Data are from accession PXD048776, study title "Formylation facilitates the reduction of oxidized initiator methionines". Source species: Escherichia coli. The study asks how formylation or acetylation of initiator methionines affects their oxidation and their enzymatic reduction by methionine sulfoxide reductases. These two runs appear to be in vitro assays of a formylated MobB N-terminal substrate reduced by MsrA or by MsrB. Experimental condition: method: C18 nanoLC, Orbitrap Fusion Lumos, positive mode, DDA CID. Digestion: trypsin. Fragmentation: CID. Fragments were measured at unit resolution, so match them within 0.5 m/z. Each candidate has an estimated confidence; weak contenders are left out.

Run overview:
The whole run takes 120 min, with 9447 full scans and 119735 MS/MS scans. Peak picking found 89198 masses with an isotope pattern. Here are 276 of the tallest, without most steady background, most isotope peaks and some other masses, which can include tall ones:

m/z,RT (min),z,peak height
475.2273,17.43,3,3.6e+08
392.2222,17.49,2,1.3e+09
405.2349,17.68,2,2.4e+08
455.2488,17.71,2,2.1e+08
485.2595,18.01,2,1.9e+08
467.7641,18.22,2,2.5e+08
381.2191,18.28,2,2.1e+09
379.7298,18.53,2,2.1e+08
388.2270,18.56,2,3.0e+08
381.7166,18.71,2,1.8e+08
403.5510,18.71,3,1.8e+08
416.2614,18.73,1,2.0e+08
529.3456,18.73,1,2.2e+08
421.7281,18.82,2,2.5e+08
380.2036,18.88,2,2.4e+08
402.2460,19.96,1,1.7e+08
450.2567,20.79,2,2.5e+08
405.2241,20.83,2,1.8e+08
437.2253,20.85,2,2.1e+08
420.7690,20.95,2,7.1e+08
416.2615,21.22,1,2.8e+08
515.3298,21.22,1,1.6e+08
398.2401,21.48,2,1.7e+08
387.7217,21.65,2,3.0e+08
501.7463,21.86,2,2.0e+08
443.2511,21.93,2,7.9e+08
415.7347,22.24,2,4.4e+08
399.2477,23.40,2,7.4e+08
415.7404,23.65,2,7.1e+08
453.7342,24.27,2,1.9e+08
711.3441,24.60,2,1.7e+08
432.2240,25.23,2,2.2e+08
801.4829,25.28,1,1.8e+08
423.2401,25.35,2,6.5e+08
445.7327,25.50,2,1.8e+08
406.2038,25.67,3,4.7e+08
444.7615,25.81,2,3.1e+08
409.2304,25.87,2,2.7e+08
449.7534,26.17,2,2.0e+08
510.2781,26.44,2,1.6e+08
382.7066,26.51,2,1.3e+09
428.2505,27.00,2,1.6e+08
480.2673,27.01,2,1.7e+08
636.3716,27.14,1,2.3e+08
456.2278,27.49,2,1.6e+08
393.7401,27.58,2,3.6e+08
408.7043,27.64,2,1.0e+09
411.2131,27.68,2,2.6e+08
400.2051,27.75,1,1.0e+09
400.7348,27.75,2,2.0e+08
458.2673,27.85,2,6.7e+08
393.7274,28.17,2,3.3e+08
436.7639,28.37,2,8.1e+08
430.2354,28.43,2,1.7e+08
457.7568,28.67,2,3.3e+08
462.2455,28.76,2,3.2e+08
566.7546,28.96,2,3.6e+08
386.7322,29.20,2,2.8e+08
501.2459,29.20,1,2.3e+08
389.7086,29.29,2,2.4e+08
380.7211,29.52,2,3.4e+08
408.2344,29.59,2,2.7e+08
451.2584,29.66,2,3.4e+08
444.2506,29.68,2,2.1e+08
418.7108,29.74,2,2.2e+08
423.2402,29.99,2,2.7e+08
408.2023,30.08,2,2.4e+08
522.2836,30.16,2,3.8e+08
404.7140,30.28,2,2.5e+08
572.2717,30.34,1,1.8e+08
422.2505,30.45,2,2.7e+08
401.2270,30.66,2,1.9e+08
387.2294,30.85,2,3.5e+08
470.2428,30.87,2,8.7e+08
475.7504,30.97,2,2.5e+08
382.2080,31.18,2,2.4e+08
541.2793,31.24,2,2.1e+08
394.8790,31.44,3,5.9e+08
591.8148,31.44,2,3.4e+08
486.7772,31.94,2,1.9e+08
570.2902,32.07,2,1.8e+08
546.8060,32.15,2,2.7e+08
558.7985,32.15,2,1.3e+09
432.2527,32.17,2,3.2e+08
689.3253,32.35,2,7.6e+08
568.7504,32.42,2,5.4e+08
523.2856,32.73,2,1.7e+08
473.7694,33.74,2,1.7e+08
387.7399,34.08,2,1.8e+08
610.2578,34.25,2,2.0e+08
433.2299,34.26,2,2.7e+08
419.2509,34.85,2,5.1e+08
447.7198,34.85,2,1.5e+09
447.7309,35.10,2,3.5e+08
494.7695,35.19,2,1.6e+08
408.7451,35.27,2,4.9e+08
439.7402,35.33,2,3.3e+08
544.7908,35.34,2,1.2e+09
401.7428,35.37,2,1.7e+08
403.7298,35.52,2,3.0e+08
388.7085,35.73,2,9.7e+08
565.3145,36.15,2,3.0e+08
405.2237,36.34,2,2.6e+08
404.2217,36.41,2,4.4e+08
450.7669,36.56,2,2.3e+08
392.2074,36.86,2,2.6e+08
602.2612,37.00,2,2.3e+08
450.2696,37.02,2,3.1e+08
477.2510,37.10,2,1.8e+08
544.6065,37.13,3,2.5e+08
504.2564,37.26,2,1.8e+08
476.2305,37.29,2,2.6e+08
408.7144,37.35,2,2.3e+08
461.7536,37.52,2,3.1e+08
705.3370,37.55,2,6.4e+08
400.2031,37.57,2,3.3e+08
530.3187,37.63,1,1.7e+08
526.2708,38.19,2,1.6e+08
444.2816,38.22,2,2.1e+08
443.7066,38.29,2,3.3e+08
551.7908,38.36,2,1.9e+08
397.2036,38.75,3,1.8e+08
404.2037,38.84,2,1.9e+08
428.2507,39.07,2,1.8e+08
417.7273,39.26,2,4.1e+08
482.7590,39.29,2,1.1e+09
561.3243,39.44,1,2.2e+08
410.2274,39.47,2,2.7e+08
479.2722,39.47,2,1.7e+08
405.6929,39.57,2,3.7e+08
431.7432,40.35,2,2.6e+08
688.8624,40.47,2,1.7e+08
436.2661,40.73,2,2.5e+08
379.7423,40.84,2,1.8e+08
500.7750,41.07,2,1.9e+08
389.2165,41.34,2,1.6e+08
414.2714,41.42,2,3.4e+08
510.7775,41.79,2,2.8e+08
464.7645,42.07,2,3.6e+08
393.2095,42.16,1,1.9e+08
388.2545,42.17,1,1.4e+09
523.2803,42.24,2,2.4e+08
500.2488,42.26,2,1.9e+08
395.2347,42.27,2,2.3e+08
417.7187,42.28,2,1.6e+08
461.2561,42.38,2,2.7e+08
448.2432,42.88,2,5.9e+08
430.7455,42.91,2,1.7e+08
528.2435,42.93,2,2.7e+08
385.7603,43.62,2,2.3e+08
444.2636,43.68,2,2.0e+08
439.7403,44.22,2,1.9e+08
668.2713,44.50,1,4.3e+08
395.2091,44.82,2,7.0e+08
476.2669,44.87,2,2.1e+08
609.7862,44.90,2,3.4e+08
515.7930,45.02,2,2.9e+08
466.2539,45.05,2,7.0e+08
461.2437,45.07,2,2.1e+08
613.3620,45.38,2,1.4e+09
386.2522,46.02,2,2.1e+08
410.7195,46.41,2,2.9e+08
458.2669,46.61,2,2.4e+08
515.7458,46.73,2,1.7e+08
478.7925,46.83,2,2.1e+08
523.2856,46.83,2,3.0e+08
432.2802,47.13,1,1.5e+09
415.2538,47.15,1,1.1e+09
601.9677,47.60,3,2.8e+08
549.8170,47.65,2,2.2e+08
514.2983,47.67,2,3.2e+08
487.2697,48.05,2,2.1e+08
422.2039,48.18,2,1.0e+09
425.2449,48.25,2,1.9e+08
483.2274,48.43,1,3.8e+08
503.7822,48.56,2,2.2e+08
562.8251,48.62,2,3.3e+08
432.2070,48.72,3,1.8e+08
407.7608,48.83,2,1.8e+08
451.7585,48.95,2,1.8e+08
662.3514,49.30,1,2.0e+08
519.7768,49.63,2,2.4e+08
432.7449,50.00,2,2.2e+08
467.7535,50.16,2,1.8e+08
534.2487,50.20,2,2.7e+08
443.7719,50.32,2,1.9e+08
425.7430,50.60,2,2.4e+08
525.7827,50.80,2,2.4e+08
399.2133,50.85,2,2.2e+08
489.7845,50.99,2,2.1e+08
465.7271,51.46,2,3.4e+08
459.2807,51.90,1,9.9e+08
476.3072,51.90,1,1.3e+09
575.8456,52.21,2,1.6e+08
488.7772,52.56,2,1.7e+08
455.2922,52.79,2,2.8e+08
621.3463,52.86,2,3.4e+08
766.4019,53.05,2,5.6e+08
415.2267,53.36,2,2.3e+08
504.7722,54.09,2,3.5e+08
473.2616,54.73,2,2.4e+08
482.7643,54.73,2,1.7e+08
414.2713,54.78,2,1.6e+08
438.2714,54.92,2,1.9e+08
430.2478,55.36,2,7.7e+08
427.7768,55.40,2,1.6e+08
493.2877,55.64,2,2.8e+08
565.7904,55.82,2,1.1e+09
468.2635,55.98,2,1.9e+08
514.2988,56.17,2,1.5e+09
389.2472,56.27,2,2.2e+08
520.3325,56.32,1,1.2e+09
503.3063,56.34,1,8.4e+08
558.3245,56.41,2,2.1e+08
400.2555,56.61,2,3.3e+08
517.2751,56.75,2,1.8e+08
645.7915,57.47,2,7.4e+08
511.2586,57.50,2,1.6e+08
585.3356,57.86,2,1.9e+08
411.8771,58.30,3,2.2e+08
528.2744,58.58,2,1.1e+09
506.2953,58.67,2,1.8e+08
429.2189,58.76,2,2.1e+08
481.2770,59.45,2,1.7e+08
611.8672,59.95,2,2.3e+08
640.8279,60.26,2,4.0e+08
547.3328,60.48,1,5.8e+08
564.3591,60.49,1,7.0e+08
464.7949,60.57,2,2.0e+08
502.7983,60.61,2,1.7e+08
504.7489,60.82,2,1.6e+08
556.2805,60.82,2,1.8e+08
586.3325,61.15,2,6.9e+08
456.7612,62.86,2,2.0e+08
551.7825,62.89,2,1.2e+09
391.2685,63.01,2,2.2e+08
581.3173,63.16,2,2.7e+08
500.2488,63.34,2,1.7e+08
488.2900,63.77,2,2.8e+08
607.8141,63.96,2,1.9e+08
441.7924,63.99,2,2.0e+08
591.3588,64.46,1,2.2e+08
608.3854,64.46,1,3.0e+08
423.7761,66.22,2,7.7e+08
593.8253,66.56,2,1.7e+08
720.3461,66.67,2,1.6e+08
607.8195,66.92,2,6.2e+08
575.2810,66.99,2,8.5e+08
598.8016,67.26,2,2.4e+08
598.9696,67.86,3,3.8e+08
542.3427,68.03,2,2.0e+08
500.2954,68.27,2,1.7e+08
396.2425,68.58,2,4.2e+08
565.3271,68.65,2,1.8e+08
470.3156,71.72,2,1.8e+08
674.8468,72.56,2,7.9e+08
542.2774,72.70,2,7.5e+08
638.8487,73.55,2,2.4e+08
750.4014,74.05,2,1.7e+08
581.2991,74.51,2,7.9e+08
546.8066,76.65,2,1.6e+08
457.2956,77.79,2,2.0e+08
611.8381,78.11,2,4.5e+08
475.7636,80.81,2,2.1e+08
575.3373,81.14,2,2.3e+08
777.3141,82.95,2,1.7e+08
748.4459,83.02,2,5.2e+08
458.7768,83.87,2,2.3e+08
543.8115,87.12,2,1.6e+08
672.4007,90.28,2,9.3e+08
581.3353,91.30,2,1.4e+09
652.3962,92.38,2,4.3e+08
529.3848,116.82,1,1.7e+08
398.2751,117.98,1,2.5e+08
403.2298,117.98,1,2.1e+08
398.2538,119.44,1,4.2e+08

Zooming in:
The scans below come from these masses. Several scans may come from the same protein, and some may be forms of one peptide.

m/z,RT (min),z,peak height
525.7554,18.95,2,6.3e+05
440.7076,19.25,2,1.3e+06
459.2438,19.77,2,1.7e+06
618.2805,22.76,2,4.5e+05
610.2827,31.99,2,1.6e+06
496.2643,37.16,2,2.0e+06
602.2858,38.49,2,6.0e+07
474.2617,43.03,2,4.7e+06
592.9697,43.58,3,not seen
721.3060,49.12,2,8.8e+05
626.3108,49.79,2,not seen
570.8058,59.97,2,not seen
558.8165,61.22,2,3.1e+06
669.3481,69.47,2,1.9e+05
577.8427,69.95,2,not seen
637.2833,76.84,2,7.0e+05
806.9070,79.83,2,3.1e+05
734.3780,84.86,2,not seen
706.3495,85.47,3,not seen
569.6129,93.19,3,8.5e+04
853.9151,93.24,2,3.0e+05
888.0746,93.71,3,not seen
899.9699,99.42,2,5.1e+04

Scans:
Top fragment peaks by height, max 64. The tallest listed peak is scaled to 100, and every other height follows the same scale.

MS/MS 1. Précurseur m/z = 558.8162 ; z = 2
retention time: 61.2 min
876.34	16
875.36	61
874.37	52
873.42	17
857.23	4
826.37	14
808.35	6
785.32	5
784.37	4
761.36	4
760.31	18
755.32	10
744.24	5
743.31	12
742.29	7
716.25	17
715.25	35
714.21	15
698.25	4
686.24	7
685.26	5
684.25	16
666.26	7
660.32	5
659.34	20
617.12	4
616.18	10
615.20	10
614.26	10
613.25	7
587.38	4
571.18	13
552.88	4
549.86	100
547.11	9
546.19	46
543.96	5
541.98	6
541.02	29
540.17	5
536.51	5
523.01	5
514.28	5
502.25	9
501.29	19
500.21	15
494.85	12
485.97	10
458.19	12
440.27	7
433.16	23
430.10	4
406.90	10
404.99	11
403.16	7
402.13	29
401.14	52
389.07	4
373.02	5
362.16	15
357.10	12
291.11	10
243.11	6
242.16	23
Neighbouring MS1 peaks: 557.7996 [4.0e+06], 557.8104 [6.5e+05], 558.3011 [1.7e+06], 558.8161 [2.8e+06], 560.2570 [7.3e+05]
Assignment: AGIDTIIAAGSK (0.99)
Protein: Glutamate 5-kinase (proB, P0A7B7)
Assigned peaks: 291.11 is y3, 362.16 is y4, 433.16 is y5, 546.19 is y6, 659.34 is y7, 760.31 is y8, 875.36 is y9, 494.85 is y10^2+, 242.16 is b3, 357.10 is b4, 458.19 is b5, 571.18 is b6, 684.25 is b7, 755.32 is b8, 826.37 is b9, 742.29 is y8-H2O, 743.31 is y8-NH3, 440.27 is b5-H2O, 666.26 is b7-H2O, 808.35 is b9-H2O, 430.10 is a5, 549.86 is prec-H2O^2+, 547.11 is y6 isotope, 660.32 is y7 isotope, 685.26 is b7 isotope, 744.24 is y8-NH3 isotope, 761.36 is y8 isotope, 876.34 is y9 isotope

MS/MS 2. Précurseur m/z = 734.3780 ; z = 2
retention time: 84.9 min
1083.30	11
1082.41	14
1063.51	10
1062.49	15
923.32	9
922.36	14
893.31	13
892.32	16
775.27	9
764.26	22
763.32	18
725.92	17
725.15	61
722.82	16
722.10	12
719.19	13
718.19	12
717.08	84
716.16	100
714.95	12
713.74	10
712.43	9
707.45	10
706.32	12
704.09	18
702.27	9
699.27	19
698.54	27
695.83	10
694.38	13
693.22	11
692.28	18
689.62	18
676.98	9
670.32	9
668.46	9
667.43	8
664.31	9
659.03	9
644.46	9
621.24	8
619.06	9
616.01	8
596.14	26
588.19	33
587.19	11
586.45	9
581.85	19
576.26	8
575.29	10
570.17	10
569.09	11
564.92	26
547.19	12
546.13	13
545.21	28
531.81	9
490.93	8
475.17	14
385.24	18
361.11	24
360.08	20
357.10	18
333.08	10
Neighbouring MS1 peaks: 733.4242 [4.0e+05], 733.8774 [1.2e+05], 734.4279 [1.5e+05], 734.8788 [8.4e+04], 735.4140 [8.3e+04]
Assignment: unidentified

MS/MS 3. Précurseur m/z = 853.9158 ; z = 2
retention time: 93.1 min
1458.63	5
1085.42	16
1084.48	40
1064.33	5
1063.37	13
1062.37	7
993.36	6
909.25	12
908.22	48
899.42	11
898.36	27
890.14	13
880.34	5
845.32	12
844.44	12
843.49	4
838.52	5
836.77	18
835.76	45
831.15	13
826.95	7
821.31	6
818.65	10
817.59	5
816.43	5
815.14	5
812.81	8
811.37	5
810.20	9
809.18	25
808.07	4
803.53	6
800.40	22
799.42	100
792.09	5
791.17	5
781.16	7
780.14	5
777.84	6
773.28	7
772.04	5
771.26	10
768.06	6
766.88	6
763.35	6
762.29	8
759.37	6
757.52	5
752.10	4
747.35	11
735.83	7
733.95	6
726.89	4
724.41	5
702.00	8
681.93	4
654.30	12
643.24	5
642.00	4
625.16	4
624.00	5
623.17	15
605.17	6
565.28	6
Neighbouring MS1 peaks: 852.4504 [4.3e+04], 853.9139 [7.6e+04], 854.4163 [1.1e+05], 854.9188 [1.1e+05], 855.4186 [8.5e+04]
Assignment: TM(+15.99)C(+57.02)DVWVPVVESLR (0.90)
Protein: PEP-dependent dihydroxyacetone kinase, ADP-binding subunit DhaL (dhaL, P76014)
Assigned peaks: 799.42 is y7, 898.36 is y8, 1084.48 is y9, 1458.63 is y12, 623.17 is b5, 809.18 is b6, 908.22 is b7, 605.17 is b5-H2O, 791.17 is b6-H2O, 890.14 is b7-H2O, 624.00 is b5 isotope, 800.40 is y7 isotope, 810.20 is b6 isotope, 899.42 is y8 isotope, 909.25 is b7 isotope, 1085.42 is y9 isotope

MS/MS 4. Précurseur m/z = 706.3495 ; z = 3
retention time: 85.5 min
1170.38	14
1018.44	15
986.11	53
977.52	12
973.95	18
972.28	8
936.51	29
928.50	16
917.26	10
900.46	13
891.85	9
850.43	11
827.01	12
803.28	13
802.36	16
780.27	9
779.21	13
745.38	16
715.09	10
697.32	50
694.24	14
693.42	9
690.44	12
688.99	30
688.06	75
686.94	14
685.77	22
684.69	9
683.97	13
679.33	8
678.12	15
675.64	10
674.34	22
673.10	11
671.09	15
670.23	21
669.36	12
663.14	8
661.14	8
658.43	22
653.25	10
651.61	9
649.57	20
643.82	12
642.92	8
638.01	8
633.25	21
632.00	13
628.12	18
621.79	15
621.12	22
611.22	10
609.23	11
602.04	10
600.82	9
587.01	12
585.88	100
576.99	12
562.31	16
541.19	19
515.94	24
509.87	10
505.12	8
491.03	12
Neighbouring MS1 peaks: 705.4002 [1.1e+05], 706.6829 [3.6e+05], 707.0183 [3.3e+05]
Assignment: VAFFYSSPTVTDQNQWVK (0.99)
Protein: Autoinducer 2-binding protein LsrB (lsrB, Q8XAY9)
Assigned peaks: 674.34 is y5, 1018.44 is y8, 745.38 is y13^2+, 827.01 is y14^2+, 973.95 is y16^2+, 936.51 is b16^2+, 986.11 is b17^2+, 697.32 is b6-H2O, 600.82 is b11^2+ or y10-H2O^2+, 658.43 is y11^2+ or b12^2+, 802.36 is y6 or b7, 900.46 is y15^2+ or y7-NH3

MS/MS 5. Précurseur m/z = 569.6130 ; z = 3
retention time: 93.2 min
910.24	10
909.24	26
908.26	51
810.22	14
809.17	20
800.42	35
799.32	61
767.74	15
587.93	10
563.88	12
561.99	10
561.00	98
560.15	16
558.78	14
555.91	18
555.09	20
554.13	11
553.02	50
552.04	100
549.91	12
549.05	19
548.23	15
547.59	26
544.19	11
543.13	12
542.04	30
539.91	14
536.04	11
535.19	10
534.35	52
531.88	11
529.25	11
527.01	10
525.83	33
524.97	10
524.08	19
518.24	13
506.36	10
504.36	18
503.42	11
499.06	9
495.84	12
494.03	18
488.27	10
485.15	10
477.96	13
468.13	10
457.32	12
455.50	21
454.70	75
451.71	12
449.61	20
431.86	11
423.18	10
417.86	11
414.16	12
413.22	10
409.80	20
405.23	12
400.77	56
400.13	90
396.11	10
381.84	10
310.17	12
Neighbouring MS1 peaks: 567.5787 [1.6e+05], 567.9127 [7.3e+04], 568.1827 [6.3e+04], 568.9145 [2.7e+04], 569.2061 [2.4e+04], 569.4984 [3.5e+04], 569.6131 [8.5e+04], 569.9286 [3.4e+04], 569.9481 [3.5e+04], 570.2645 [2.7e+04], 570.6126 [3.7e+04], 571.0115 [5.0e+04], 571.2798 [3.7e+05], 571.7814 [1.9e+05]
Same neutral mass as scan 3, at another charge and at about the same time. Recurring here: that scan's b6, b7 and y7.
Assignment: TM(+15.99)C(+57.02)DVWVPVVESLR (0.90)
Protein: PEP-dependent dihydroxyacetone kinase, ADP-binding subunit DhaL (dhaL, P76014)
Assigned peaks: 799.32 is y7, 400.13 is y7^2+, 449.61 is y8^2+, 524.08 is b4, 809.17 is b6, 908.26 is b7, 454.70 is b7^2+, 503.42 is b8^2+, 800.42 is y7 isotope, 909.24 is b7 isotope

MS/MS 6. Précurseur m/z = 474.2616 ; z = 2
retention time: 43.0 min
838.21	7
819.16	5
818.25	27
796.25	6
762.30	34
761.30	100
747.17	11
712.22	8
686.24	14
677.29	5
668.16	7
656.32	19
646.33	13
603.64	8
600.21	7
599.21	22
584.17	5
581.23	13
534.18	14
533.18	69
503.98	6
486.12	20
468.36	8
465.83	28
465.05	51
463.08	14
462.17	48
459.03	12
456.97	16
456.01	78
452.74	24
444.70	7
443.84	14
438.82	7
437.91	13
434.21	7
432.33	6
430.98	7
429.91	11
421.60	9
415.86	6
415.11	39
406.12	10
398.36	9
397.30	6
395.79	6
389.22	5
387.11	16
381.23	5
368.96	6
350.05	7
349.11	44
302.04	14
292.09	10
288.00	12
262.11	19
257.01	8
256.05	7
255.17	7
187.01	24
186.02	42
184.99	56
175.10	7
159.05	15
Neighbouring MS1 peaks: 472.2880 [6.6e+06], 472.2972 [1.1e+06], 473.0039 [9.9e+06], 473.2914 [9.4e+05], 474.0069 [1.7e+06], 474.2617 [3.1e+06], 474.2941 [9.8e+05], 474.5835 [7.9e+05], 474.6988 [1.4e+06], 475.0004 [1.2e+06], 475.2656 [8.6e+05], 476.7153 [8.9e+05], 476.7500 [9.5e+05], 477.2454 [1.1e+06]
Assignment: SVDIALSSR (0.99)
Protein: AsmA family protein YicH (yicH, P31433)
Assigned peaks: 175.10 is y1, 262.11 is y2, 349.11 is y3, 462.17 is y4, 533.18 is y5, 646.33 is y6, 761.30 is y7, 381.23 is y7^2+, 187.01 is b2, 302.04 is b3, 415.11 is b4, 486.12 is b5, 599.21 is b6, 686.24 is b7, 581.23 is b6-H2O, 159.05 is a2, 387.11 is a4, 465.05 is prec-H2O^2+, 350.05 is y3 isotope, 463.08 is y4 isotope, 534.18 is y5 isotope, 600.21 is b6 isotope, 762.30 is y7 isotope

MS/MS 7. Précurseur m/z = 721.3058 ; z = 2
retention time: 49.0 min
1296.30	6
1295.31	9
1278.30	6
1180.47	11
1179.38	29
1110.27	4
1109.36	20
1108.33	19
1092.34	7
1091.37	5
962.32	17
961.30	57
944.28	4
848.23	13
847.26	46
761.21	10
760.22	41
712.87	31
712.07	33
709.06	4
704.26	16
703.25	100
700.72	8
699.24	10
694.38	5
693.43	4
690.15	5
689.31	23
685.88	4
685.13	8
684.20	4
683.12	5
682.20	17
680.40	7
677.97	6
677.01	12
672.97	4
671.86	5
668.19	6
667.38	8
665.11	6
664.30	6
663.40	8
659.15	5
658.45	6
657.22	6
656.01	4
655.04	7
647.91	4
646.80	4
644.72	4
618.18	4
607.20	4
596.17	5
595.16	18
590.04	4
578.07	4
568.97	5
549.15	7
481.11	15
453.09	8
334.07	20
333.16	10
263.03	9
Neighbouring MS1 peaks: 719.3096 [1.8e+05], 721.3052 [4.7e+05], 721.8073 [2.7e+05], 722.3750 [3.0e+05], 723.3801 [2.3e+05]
Assignment: DM(+15.99)AFNSPNSEWK (0.99)
Protein: AsmA family protein YicH (yicH, P31433)
Assigned peaks: 333.16 is y2, 549.15 is y4, 663.40 is y5, 760.22 is y6, 847.26 is y7, 961.30 is y8, 1108.33 is y9, 1179.38 is y10, 263.03 is b2, 334.07 is b3, 481.11 is b4, 595.16 is b5, 682.20 is b6, 1109.36 is b10, 1295.31 is b11, 944.28 is y8-NH3, 578.07 is b5-NH3, 1092.34 is b10-NH3, 453.09 is a4, 712.07 is prec-H2O^2+, 596.17 is b5 isotope, 683.12 is b6 isotope, 848.23 is y7 isotope, 1110.27 is b10 isotope, 1180.47 is y10 isotope, 1296.30 is b11 isotope

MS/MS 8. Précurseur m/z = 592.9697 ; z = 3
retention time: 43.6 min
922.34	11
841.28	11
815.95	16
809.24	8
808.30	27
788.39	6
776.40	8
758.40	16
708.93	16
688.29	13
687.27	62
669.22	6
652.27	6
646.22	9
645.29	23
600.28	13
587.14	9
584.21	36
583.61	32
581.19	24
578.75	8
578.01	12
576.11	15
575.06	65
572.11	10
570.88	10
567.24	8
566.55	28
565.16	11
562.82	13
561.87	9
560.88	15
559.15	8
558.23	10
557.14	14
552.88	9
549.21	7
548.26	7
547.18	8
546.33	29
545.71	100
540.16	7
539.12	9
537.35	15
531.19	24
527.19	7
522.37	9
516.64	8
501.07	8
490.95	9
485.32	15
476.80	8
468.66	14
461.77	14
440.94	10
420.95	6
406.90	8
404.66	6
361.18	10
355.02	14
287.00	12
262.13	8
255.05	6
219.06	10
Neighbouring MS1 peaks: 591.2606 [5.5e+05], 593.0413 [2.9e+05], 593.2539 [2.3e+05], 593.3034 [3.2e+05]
Assignment: KPQFVSPGQM(+31.99)GNIVDK (0.90)
Protein: 2-dehydro-3-deoxyphosphooctonate aldolase (kdsA, Q8XDE7)
Assigned peaks: 262.13 is y2, 361.18 is y3, 645.29 is y6, 808.30 is y7, 404.66 is y7^2+, 468.66 is y8^2+, 545.71 is y10^2+, 776.40 is y14^2+, 501.07 is b4, 600.28 is b5, 687.27 is b6, 841.28 is b8, 485.32 is b9^2+, 652.27 is b12^2+, 708.93 is b13^2+, 758.40 is b14^2+, 669.22 is b6-H2O, 815.95 is b15^2+ or y15-H2O^2+, 587.14 is prec-H2O^3+, 646.22 is y6 isotope, 688.29 is b6 isotope, 809.24 is y7 isotope

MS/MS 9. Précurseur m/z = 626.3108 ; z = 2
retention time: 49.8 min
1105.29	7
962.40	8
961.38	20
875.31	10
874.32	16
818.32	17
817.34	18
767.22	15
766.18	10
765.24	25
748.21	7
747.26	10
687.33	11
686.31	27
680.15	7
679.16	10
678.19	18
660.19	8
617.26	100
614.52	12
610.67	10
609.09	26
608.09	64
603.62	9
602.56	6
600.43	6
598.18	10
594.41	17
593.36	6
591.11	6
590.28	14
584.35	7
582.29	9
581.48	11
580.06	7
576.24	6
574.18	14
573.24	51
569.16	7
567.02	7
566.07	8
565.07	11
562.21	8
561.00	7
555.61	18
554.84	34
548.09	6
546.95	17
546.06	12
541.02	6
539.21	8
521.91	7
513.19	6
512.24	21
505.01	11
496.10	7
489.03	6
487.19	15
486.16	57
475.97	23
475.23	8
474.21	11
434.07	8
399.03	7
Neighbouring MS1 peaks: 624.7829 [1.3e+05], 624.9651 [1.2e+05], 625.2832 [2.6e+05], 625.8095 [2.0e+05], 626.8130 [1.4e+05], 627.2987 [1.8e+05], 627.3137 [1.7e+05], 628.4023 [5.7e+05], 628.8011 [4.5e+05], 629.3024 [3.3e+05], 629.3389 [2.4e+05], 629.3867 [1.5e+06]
Assignment: no reliable match

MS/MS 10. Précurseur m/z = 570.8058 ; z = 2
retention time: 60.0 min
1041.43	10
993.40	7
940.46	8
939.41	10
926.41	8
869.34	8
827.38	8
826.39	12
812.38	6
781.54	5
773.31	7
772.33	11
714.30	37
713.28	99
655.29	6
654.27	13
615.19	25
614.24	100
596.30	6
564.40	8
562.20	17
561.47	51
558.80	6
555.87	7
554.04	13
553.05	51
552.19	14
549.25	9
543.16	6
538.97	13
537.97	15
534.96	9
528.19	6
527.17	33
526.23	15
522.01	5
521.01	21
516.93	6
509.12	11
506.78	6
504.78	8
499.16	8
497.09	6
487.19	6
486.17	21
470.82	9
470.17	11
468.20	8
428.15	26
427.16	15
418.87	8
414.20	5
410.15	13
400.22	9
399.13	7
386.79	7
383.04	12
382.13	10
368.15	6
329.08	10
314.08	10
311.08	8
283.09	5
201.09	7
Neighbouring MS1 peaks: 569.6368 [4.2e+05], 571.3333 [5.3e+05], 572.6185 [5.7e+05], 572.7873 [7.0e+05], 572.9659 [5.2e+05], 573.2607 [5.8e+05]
Assignment: VN(+0.98)GGVVPWSPK (0.99)
Protein: AsmA family protein YicH (yicH, P31433)
Assigned peaks: 614.24 is y5, 713.28 is y6, 812.38 is y7, 926.41 is y9, 1041.43 is y10, 329.08 is b4, 428.15 is b5, 527.17 is b6, 314.08 is y3-NH3, 311.08 is b4-H2O, 410.15 is b5-H2O, 509.12 is b6-H2O, 561.47 is prec-H2O^2+, 528.19 is b6 isotope, 615.19 is y5 isotope, 714.30 is y6 isotope

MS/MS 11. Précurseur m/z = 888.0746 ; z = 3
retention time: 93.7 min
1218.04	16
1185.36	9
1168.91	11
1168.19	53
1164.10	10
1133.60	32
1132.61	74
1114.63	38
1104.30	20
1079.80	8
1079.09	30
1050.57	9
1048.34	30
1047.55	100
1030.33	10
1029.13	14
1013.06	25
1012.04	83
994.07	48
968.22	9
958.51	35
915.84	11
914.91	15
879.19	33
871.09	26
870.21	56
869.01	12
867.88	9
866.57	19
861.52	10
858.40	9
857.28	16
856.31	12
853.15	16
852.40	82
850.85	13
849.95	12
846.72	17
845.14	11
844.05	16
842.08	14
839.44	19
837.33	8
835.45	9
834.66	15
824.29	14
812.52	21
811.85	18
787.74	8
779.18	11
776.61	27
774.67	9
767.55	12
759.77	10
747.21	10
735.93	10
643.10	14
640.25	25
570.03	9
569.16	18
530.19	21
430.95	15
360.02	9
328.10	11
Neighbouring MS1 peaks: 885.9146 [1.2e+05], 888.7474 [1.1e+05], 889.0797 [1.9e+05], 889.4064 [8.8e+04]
Assignment: DIVAGIASEEEDEIVVFEGC(+57.02)EH(+15.99)AK (0.35) / another sequence or form (0.65)
Protein: Fructose-1,6-bisphosphatase class 1 (fbp, Q8XCF0), if the peptide is right
Assigned peaks: 839.44 is y14^2+, 1012.04 is y17^2+, 1047.55 is y18^2+, 1104.30 is y19^2+, 1132.61 is y20^2+, 1168.19 is y21^2+, 779.18 is y21^3+, 1218.04 is y22^2+, 849.95 is y23^3+, 328.10 is b3, 569.16 is b6, 856.31 is b9, 1114.63 is b11, 570.03 is b6 isotope

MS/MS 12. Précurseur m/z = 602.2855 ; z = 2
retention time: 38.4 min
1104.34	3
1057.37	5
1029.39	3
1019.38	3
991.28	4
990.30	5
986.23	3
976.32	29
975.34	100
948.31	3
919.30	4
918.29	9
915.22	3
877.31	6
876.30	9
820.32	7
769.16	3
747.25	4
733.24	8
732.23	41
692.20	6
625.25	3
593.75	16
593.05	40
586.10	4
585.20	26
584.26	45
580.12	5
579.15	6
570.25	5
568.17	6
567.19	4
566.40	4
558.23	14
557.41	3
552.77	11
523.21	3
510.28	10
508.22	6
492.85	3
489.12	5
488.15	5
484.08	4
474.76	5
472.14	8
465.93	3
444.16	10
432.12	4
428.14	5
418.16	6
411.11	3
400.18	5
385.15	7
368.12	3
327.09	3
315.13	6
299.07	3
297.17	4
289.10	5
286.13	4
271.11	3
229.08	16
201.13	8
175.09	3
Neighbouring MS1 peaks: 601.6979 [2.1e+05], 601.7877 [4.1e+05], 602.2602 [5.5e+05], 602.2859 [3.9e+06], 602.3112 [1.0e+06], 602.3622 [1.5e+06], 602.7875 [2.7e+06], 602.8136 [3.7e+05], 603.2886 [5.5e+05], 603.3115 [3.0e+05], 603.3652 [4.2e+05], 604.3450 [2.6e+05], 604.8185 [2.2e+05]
Assignment: VEGWENAEAAK (0.99)
Protein: Inorganic pyrophosphatase (ppa, P0A7B0)
Assigned peaks: 289.10 is y3, 418.16 is y4, 489.12 is y5, 732.23 is y7, 918.29 is y8, 975.34 is y9, 488.15 is y9^2+, 1104.34 is y10, 552.77 is y10^2+, 229.08 is b2, 286.13 is b3, 915.22 is b8, 1057.37 is b10, 271.11 is y3-H2O, 400.18 is y4-H2O, 769.16 is b7-NH3, 444.16 is a4, 1029.39 is a10, 593.05 is prec-H2O^2+, 733.24 is y7 isotope, 919.30 is y8 isotope, 976.32 is y9 isotope

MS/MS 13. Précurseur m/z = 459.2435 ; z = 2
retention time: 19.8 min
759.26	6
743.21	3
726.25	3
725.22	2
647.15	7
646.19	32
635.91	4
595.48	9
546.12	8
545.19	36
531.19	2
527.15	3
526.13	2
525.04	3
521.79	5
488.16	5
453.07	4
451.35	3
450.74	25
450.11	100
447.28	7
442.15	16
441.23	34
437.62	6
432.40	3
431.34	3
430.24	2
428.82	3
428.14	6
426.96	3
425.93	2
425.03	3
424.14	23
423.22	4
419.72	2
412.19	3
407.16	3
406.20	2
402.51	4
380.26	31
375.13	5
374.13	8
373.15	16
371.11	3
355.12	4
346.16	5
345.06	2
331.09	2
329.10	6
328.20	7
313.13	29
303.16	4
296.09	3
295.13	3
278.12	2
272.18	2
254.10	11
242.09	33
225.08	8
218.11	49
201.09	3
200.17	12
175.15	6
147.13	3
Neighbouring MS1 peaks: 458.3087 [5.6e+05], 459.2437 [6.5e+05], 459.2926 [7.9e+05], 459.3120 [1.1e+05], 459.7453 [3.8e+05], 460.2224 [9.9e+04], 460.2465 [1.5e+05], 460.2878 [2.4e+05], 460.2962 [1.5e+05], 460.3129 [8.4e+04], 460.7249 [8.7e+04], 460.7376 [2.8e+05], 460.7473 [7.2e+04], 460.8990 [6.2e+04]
Assignment: GTLTGNAQR (0.99)
Protein: AsmA family protein YicH (yicH, P31433)
Assigned peaks: 175.15 is y1, 303.16 is y2, 374.13 is y3, 488.16 is y4, 545.19 is y5, 646.19 is y6, 759.26 is y7, 380.26 is y7^2+, 272.18 is b3, 373.15 is b4, 430.24 is b5, 743.21 is b8, 254.10 is b3-H2O, 355.12 is b4-H2O, 412.19 is b5-H2O, 725.22 is b8-H2O, 726.25 is b8-NH3, 450.11 is prec-H2O^2+, 546.12 is y5 isotope, 647.15 is y6 isotope

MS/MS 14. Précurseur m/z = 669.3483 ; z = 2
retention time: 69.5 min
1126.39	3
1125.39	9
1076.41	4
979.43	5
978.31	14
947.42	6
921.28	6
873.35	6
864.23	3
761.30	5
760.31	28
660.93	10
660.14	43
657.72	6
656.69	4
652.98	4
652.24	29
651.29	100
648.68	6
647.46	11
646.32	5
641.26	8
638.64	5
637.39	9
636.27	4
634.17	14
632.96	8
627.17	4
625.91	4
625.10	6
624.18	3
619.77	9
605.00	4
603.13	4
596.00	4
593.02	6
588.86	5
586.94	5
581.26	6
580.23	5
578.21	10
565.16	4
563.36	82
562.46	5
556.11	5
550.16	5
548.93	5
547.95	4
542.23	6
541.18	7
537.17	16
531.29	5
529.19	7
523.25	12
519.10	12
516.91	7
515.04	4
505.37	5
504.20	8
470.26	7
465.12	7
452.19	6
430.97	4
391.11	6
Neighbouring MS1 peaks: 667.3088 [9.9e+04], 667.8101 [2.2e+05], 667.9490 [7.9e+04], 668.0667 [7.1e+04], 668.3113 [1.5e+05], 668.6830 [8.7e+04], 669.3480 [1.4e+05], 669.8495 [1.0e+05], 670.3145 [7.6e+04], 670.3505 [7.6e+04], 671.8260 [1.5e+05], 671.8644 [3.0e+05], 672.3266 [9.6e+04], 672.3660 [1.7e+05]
Assignment: VLFGGM(+15.99)NVLESR (0.99)
Protein: 2-dehydro-3-deoxyphosphooctonate aldolase (kdsA, Q8XDE7)
Assigned peaks: 391.11 is y3, 504.20 is y4, 864.23 is y7, 921.28 is y8, 978.31 is y9, 1125.39 is y10, 563.36 is y10^2+, 619.77 is y11^2+, 947.42 is b9, 1076.41 is b10, 660.14 is prec-H2O^2+, 979.43 is y9 isotope, 1126.39 is y10 isotope

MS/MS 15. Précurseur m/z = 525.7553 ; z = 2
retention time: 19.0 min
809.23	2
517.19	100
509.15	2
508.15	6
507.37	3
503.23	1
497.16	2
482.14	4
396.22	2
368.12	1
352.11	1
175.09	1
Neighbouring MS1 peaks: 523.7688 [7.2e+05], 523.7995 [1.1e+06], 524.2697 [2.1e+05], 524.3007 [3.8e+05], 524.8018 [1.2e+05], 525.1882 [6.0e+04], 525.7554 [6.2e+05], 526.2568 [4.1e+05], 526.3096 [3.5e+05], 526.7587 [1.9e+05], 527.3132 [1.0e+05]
Assignment: no confident match

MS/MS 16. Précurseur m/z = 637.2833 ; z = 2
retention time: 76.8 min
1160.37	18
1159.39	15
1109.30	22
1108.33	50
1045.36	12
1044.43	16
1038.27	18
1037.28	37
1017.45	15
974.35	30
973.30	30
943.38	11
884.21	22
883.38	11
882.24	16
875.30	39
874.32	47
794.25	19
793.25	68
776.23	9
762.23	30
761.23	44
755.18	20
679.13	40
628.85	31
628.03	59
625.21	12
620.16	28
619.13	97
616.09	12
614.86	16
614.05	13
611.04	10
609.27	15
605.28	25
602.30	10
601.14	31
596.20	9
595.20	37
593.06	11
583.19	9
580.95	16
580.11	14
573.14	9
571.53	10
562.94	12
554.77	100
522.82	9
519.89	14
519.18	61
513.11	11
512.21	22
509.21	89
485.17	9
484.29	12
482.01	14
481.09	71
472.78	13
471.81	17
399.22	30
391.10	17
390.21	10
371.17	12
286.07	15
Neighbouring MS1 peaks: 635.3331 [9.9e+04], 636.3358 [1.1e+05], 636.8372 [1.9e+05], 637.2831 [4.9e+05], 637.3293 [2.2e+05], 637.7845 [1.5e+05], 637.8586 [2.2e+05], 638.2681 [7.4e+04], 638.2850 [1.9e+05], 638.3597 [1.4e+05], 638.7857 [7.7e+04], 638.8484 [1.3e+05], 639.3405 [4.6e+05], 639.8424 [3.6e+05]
Assignment: LLYEC(+57.02)NPM(+15.99)AF (0.90) / LLYEC(+57.02)NP(+15.99)MAF (0.05)
Same sequence; the site is what is uncertain.
Protein: Fructose-1,6-bisphosphatase class 1 (fbp, Q8XCF0)
Assigned peaks, taking the likeliest candidate: 481.09 is y4, 595.20 is y5, 755.18 is y6, 884.21 is y7, 1160.37 is y9, 390.21 is b3, 519.18 is b4, 679.13 is b5, 793.25 is b6, 1037.28 is b8, 1108.33 is b9, 776.23 is b6-NH3, 628.03 is prec-H2O^2+, 482.01 is y4 isotope, 596.20 is y5 isotope, 794.25 is b6 isotope, 1038.27 is b8 isotope, 1109.30 is b9 isotope

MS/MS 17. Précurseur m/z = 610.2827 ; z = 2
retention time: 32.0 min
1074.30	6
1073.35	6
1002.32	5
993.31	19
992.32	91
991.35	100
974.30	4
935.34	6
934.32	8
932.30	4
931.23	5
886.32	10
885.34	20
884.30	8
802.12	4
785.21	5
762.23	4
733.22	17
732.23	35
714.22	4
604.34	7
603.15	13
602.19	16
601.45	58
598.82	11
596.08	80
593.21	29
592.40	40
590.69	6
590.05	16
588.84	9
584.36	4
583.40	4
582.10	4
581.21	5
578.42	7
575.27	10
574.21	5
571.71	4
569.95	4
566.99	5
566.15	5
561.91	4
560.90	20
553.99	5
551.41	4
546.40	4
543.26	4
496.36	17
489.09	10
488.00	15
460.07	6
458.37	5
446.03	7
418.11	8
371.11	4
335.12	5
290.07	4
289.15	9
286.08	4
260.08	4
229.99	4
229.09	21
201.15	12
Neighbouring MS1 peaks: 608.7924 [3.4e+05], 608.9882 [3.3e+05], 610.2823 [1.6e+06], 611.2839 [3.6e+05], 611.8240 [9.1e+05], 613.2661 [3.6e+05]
Relative to scan 12, this peptide measures about 15.99 Da heavier. Recurring here: that scan's b2, b3, y3, y4 and y7. Moved by the same mass, divided by the ion's charge: scan 12's b8 to 931.23, b10 to 1073.35, y8 to 934.32, y9 to 991.35, y9^2+ to 496.36.
Assignment: VEGW(+15.99)ENAEAAK (0.90)
Protein: Inorganic pyrophosphatase (ppa, P0A7B0)
Assigned peaks: 289.15 is y3, 418.11 is y4, 732.23 is y7, 934.32 is y8, 991.35 is y9, 496.36 is y9^2+, 560.90 is y10^2+, 229.09 is b2, 286.08 is b3, 488.00 is b4, 802.12 is b7, 931.23 is b8, 1002.32 is b9, 1073.35 is b10, 785.21 is b7-NH3, 460.07 is a4, 201.15 is a2 or y2-NH3, 601.45 is prec-H2O^2+, 733.22 is y7 isotope

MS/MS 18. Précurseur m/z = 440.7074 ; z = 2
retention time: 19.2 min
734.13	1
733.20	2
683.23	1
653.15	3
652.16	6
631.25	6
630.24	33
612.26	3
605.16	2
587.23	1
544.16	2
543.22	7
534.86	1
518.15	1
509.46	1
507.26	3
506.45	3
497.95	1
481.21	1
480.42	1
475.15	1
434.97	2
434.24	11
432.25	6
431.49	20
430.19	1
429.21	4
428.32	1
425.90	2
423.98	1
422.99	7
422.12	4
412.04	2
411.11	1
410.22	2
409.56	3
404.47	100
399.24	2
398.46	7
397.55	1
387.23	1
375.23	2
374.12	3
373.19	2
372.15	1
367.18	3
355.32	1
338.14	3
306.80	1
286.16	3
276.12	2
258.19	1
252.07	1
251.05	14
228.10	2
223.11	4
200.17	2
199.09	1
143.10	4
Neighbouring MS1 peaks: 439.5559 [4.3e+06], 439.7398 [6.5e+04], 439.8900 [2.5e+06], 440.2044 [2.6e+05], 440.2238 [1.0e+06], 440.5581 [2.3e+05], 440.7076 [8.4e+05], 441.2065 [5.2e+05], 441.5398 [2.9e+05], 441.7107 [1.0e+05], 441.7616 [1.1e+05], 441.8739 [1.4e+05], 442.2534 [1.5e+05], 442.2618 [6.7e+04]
Assignment: SM(+31.99)SPAVEK (0.90)
Protein: Ribosome-recycling factor (frr, P0A807)
Assigned peaks: 543.22 is y5, 630.24 is y6, 251.05 is b2, 338.14 is b3, 434.97 is b4, 605.16 is b6, 429.21 is y4-NH3, 612.26 is y6-H2O, 223.11 is a2, 431.49 is prec-H2O^2+, 430.19 is y4-NH3 isotope, 544.16 is y5 isotope, 631.25 is y6 isotope

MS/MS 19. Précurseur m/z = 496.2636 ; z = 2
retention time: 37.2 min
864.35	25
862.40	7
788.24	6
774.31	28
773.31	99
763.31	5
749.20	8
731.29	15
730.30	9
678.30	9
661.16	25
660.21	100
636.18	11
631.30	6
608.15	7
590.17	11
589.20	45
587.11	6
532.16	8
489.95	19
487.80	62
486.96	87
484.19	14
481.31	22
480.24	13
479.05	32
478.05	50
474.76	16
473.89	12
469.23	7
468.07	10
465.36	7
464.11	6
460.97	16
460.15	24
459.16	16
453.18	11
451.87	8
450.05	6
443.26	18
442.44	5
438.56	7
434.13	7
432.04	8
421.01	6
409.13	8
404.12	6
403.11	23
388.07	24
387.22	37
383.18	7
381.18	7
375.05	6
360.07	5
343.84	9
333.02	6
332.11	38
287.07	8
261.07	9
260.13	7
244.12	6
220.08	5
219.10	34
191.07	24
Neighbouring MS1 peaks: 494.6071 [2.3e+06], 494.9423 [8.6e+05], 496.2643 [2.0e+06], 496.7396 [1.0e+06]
Assignment: AFLAEQAGGK (0.99)
Protein: Fructose-1,6-bisphosphatase class 1 (fbp, Q8XCF0)
Assigned peaks: 261.07 is y3, 460.15 is y5, 589.20 is y6, 660.21 is y7, 773.31 is y8, 387.22 is y8^2+, 219.10 is b2, 403.11 is b4, 532.16 is b5, 731.29 is b7, 788.24 is b8, 244.12 is y3-NH3, 191.07 is a2, 332.11 is y4 or b3, 486.96 is prec-H2O^2+, 404.12 is b4 isotope, 590.17 is y6 isotope, 661.16 is y7 isotope, 774.31 is y8 isotope

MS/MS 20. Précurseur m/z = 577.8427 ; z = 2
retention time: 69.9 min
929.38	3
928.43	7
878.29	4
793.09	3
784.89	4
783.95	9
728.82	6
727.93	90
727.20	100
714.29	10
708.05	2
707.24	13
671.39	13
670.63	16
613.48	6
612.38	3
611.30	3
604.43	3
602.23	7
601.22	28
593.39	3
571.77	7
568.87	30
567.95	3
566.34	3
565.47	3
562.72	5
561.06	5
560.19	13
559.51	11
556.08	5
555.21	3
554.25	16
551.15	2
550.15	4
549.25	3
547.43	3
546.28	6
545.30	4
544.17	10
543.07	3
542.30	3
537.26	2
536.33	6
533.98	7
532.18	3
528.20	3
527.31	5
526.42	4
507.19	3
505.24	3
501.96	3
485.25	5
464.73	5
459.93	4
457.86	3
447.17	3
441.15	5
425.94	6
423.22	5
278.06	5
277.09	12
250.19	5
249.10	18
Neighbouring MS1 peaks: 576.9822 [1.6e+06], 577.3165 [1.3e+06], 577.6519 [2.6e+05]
Assignment: ILTLLGPN(+0.98)GAGK (0.60) / another sequence or form (0.40)
Protein: Zinc import ATP-binding protein ZnuC (znuC, P0A9X3), if the peptide is right
Assigned peaks: 447.17 is y5, 544.17 is y6, 601.22 is y7, 714.29 is y8, 928.43 is y10, 441.15 is b4, 554.25 is b5, 611.30 is b6, 423.22 is b4-H2O, 536.33 is b5-H2O, 593.39 is b6-H2O, 526.42 is a5, 568.87 is prec-H2O^2+, 537.26 is b5-H2O isotope, 545.30 is y6 isotope, 555.21 is b5 isotope, 602.23 is y7 isotope, 929.38 is y10 isotope

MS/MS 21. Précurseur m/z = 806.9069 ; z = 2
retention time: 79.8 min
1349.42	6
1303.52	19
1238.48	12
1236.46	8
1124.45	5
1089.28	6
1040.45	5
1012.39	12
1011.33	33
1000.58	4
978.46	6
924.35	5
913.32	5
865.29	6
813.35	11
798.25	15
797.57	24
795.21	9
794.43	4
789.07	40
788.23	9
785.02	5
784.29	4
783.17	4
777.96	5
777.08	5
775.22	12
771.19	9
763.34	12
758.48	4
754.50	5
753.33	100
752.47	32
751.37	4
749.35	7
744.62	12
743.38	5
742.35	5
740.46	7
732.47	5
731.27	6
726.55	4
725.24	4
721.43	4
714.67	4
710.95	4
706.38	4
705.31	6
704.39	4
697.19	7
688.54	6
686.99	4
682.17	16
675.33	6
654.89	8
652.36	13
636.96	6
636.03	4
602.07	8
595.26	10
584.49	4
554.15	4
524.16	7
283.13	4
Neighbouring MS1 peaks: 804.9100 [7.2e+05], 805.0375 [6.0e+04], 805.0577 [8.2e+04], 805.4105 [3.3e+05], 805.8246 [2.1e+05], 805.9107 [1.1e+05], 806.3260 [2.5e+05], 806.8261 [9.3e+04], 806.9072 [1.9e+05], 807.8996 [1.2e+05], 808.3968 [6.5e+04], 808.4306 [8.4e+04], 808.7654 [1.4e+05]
Assignment: SSTVNISELSAFTEK (0.99)
Protein: AsmA family protein YicH (yicH, P31433)
Assigned peaks: 524.16 is y4, 595.26 is y5, 682.17 is y6, 795.21 is y7, 924.35 is y8, 1011.33 is y9, 1124.45 is y10, 1238.48 is y11, 763.34 is y14^2+, 602.07 is b6, 1089.28 is b11, 1236.46 is b12, 913.32 is b9-H2O, 797.57 is prec-H2O^2+, 1012.39 is y9 isotope

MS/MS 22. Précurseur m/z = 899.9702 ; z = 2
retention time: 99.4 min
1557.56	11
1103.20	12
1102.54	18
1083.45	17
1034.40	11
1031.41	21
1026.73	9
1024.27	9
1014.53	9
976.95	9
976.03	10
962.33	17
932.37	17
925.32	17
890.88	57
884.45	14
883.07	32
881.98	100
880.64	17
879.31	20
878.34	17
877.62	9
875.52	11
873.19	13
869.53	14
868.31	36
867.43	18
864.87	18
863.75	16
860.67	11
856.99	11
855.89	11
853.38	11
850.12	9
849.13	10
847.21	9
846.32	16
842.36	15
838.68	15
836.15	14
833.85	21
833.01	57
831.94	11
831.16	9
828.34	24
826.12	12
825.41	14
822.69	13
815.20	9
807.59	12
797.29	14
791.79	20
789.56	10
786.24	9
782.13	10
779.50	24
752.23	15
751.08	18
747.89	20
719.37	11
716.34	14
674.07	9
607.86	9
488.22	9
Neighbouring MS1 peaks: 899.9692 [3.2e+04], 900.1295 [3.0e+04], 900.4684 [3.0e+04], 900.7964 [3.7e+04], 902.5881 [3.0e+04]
Assignment: LQGPDWAVTDLDLSLR (0.99)
Protein: AsmA family protein YicH (yicH, P31433)
Assigned peaks: 488.22 is y4, 716.34 is y6, 932.37 is y8, 1031.41 is y9, 1102.54 is y10, 751.08 is y13^2+, 779.50 is y14^2+, 867.43 is b8, 1083.45 is b10, 1014.53 is y9-NH3, 890.88 is prec-H2O^2+

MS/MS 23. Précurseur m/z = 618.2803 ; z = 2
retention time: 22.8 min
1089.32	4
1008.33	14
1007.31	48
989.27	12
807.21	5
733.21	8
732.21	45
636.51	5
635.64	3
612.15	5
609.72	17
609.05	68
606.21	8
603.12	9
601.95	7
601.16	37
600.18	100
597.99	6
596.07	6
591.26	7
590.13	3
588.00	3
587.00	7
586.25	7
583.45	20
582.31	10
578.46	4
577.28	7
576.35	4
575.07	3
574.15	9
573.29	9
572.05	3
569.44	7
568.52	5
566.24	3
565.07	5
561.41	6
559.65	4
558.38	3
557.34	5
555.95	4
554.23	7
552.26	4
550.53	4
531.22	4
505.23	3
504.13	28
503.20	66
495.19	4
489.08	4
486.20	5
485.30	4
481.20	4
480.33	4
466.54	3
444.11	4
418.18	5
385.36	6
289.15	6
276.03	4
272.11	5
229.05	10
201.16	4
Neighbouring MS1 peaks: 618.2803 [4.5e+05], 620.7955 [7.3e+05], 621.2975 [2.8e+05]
Relative to scan 12, this peptide measures about 31.99 Da heavier. The peaks in common include that scan's b2, y3, y4, y5 and y7. Shifted by that mass: that scan's b10 to 1089.32, y9 to 1007.31.
Assignment: VEGW(+31.99)ENAEAAK (0.90)
Protein: Inorganic pyrophosphatase (ppa, P0A7B0)
Assigned peaks: 289.15 is y3, 418.18 is y4, 489.08 is y5, 603.12 is y6, 732.21 is y7, 1007.31 is y9, 229.05 is b2, 504.13 is b4, 1089.32 is b10, 272.11 is y3-NH3, 586.25 is y6-NH3, 989.27 is y9-H2O, 486.20 is b4-H2O, 609.05 is prec-H2O^2+, 505.23 is b4 isotope, 733.21 is y7 isotope, 1008.33 is y9 isotope

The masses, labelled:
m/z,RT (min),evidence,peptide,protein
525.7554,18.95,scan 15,unassigned,-
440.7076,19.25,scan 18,SM(+31.99)SPAVEK,frr
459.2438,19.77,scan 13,GTLTGNAQR,yicH
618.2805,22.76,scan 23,VEGW(+31.99)ENAEAAK,ppa
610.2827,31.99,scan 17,VEGW(+15.99)ENAEAAK,ppa
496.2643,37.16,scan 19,AFLAEQAGGK,fbp
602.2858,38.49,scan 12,VEGWENAEAAK,ppa
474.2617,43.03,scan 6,SVDIALSSR,yicH
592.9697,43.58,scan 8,KPQFVSPGQM(+31.99)GNIVDK,kdsA
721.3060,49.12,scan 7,DM(+15.99)AFNSPNSEWK,yicH
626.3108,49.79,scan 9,unassigned,-
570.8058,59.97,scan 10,VN(+0.98)GGVVPWSPK,yicH
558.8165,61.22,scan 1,AGIDTIIAAGSK,proB
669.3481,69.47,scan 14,VLFGGM(+15.99)NVLESR,kdsA
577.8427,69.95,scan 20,ILTLLGPN(+0.98)GAGK (uncertain),"znuC, if the peptide is right"
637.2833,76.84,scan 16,LLYEC(+57.02)NPM(+15.99)AF (site uncertain),fbp
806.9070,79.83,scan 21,SSTVNISELSAFTEK,yicH
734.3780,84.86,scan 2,unassigned,-
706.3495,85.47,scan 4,VAFFYSSPTVTDQNQWVK,lsrB
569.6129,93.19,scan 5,TM(+15.99)C(+57.02)DVWVPVVESLR,dhaL
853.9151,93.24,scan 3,TM(+15.99)C(+57.02)DVWVPVVESLR,dhaL
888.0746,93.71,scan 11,DIVAGIASEEEDEIVVFEGC(+57.02)EH(+15.99)AK (only a guess),"fbp, if the peptide is right"
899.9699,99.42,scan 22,LQGPDWAVTDLDLSLR,yicH

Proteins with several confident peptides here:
- Scans 6, 7, 10, 13, 21 and 22: 6 peptides of AsmA family protein YicH (yicH, P31433). These scans cover residues 82-90, 128-139, 145-155, 206-214, 263-278 and 455-469 of its 569 residues.
- Scans 8 and 14: 2 peptides of 2-dehydro-3-deoxyphosphooctonate aldolase (kdsA, Q8XDE7). These scans cover residues 20-31 and 139-154 of its 284 residues.
- Scans 16 and 19: 2 peptides of Fructose-1,6-bisphosphatase class 1 (fbp, Q8XCF0). These scans cover residues 272-289 of its 332 residues. Scan 11 may belong here too.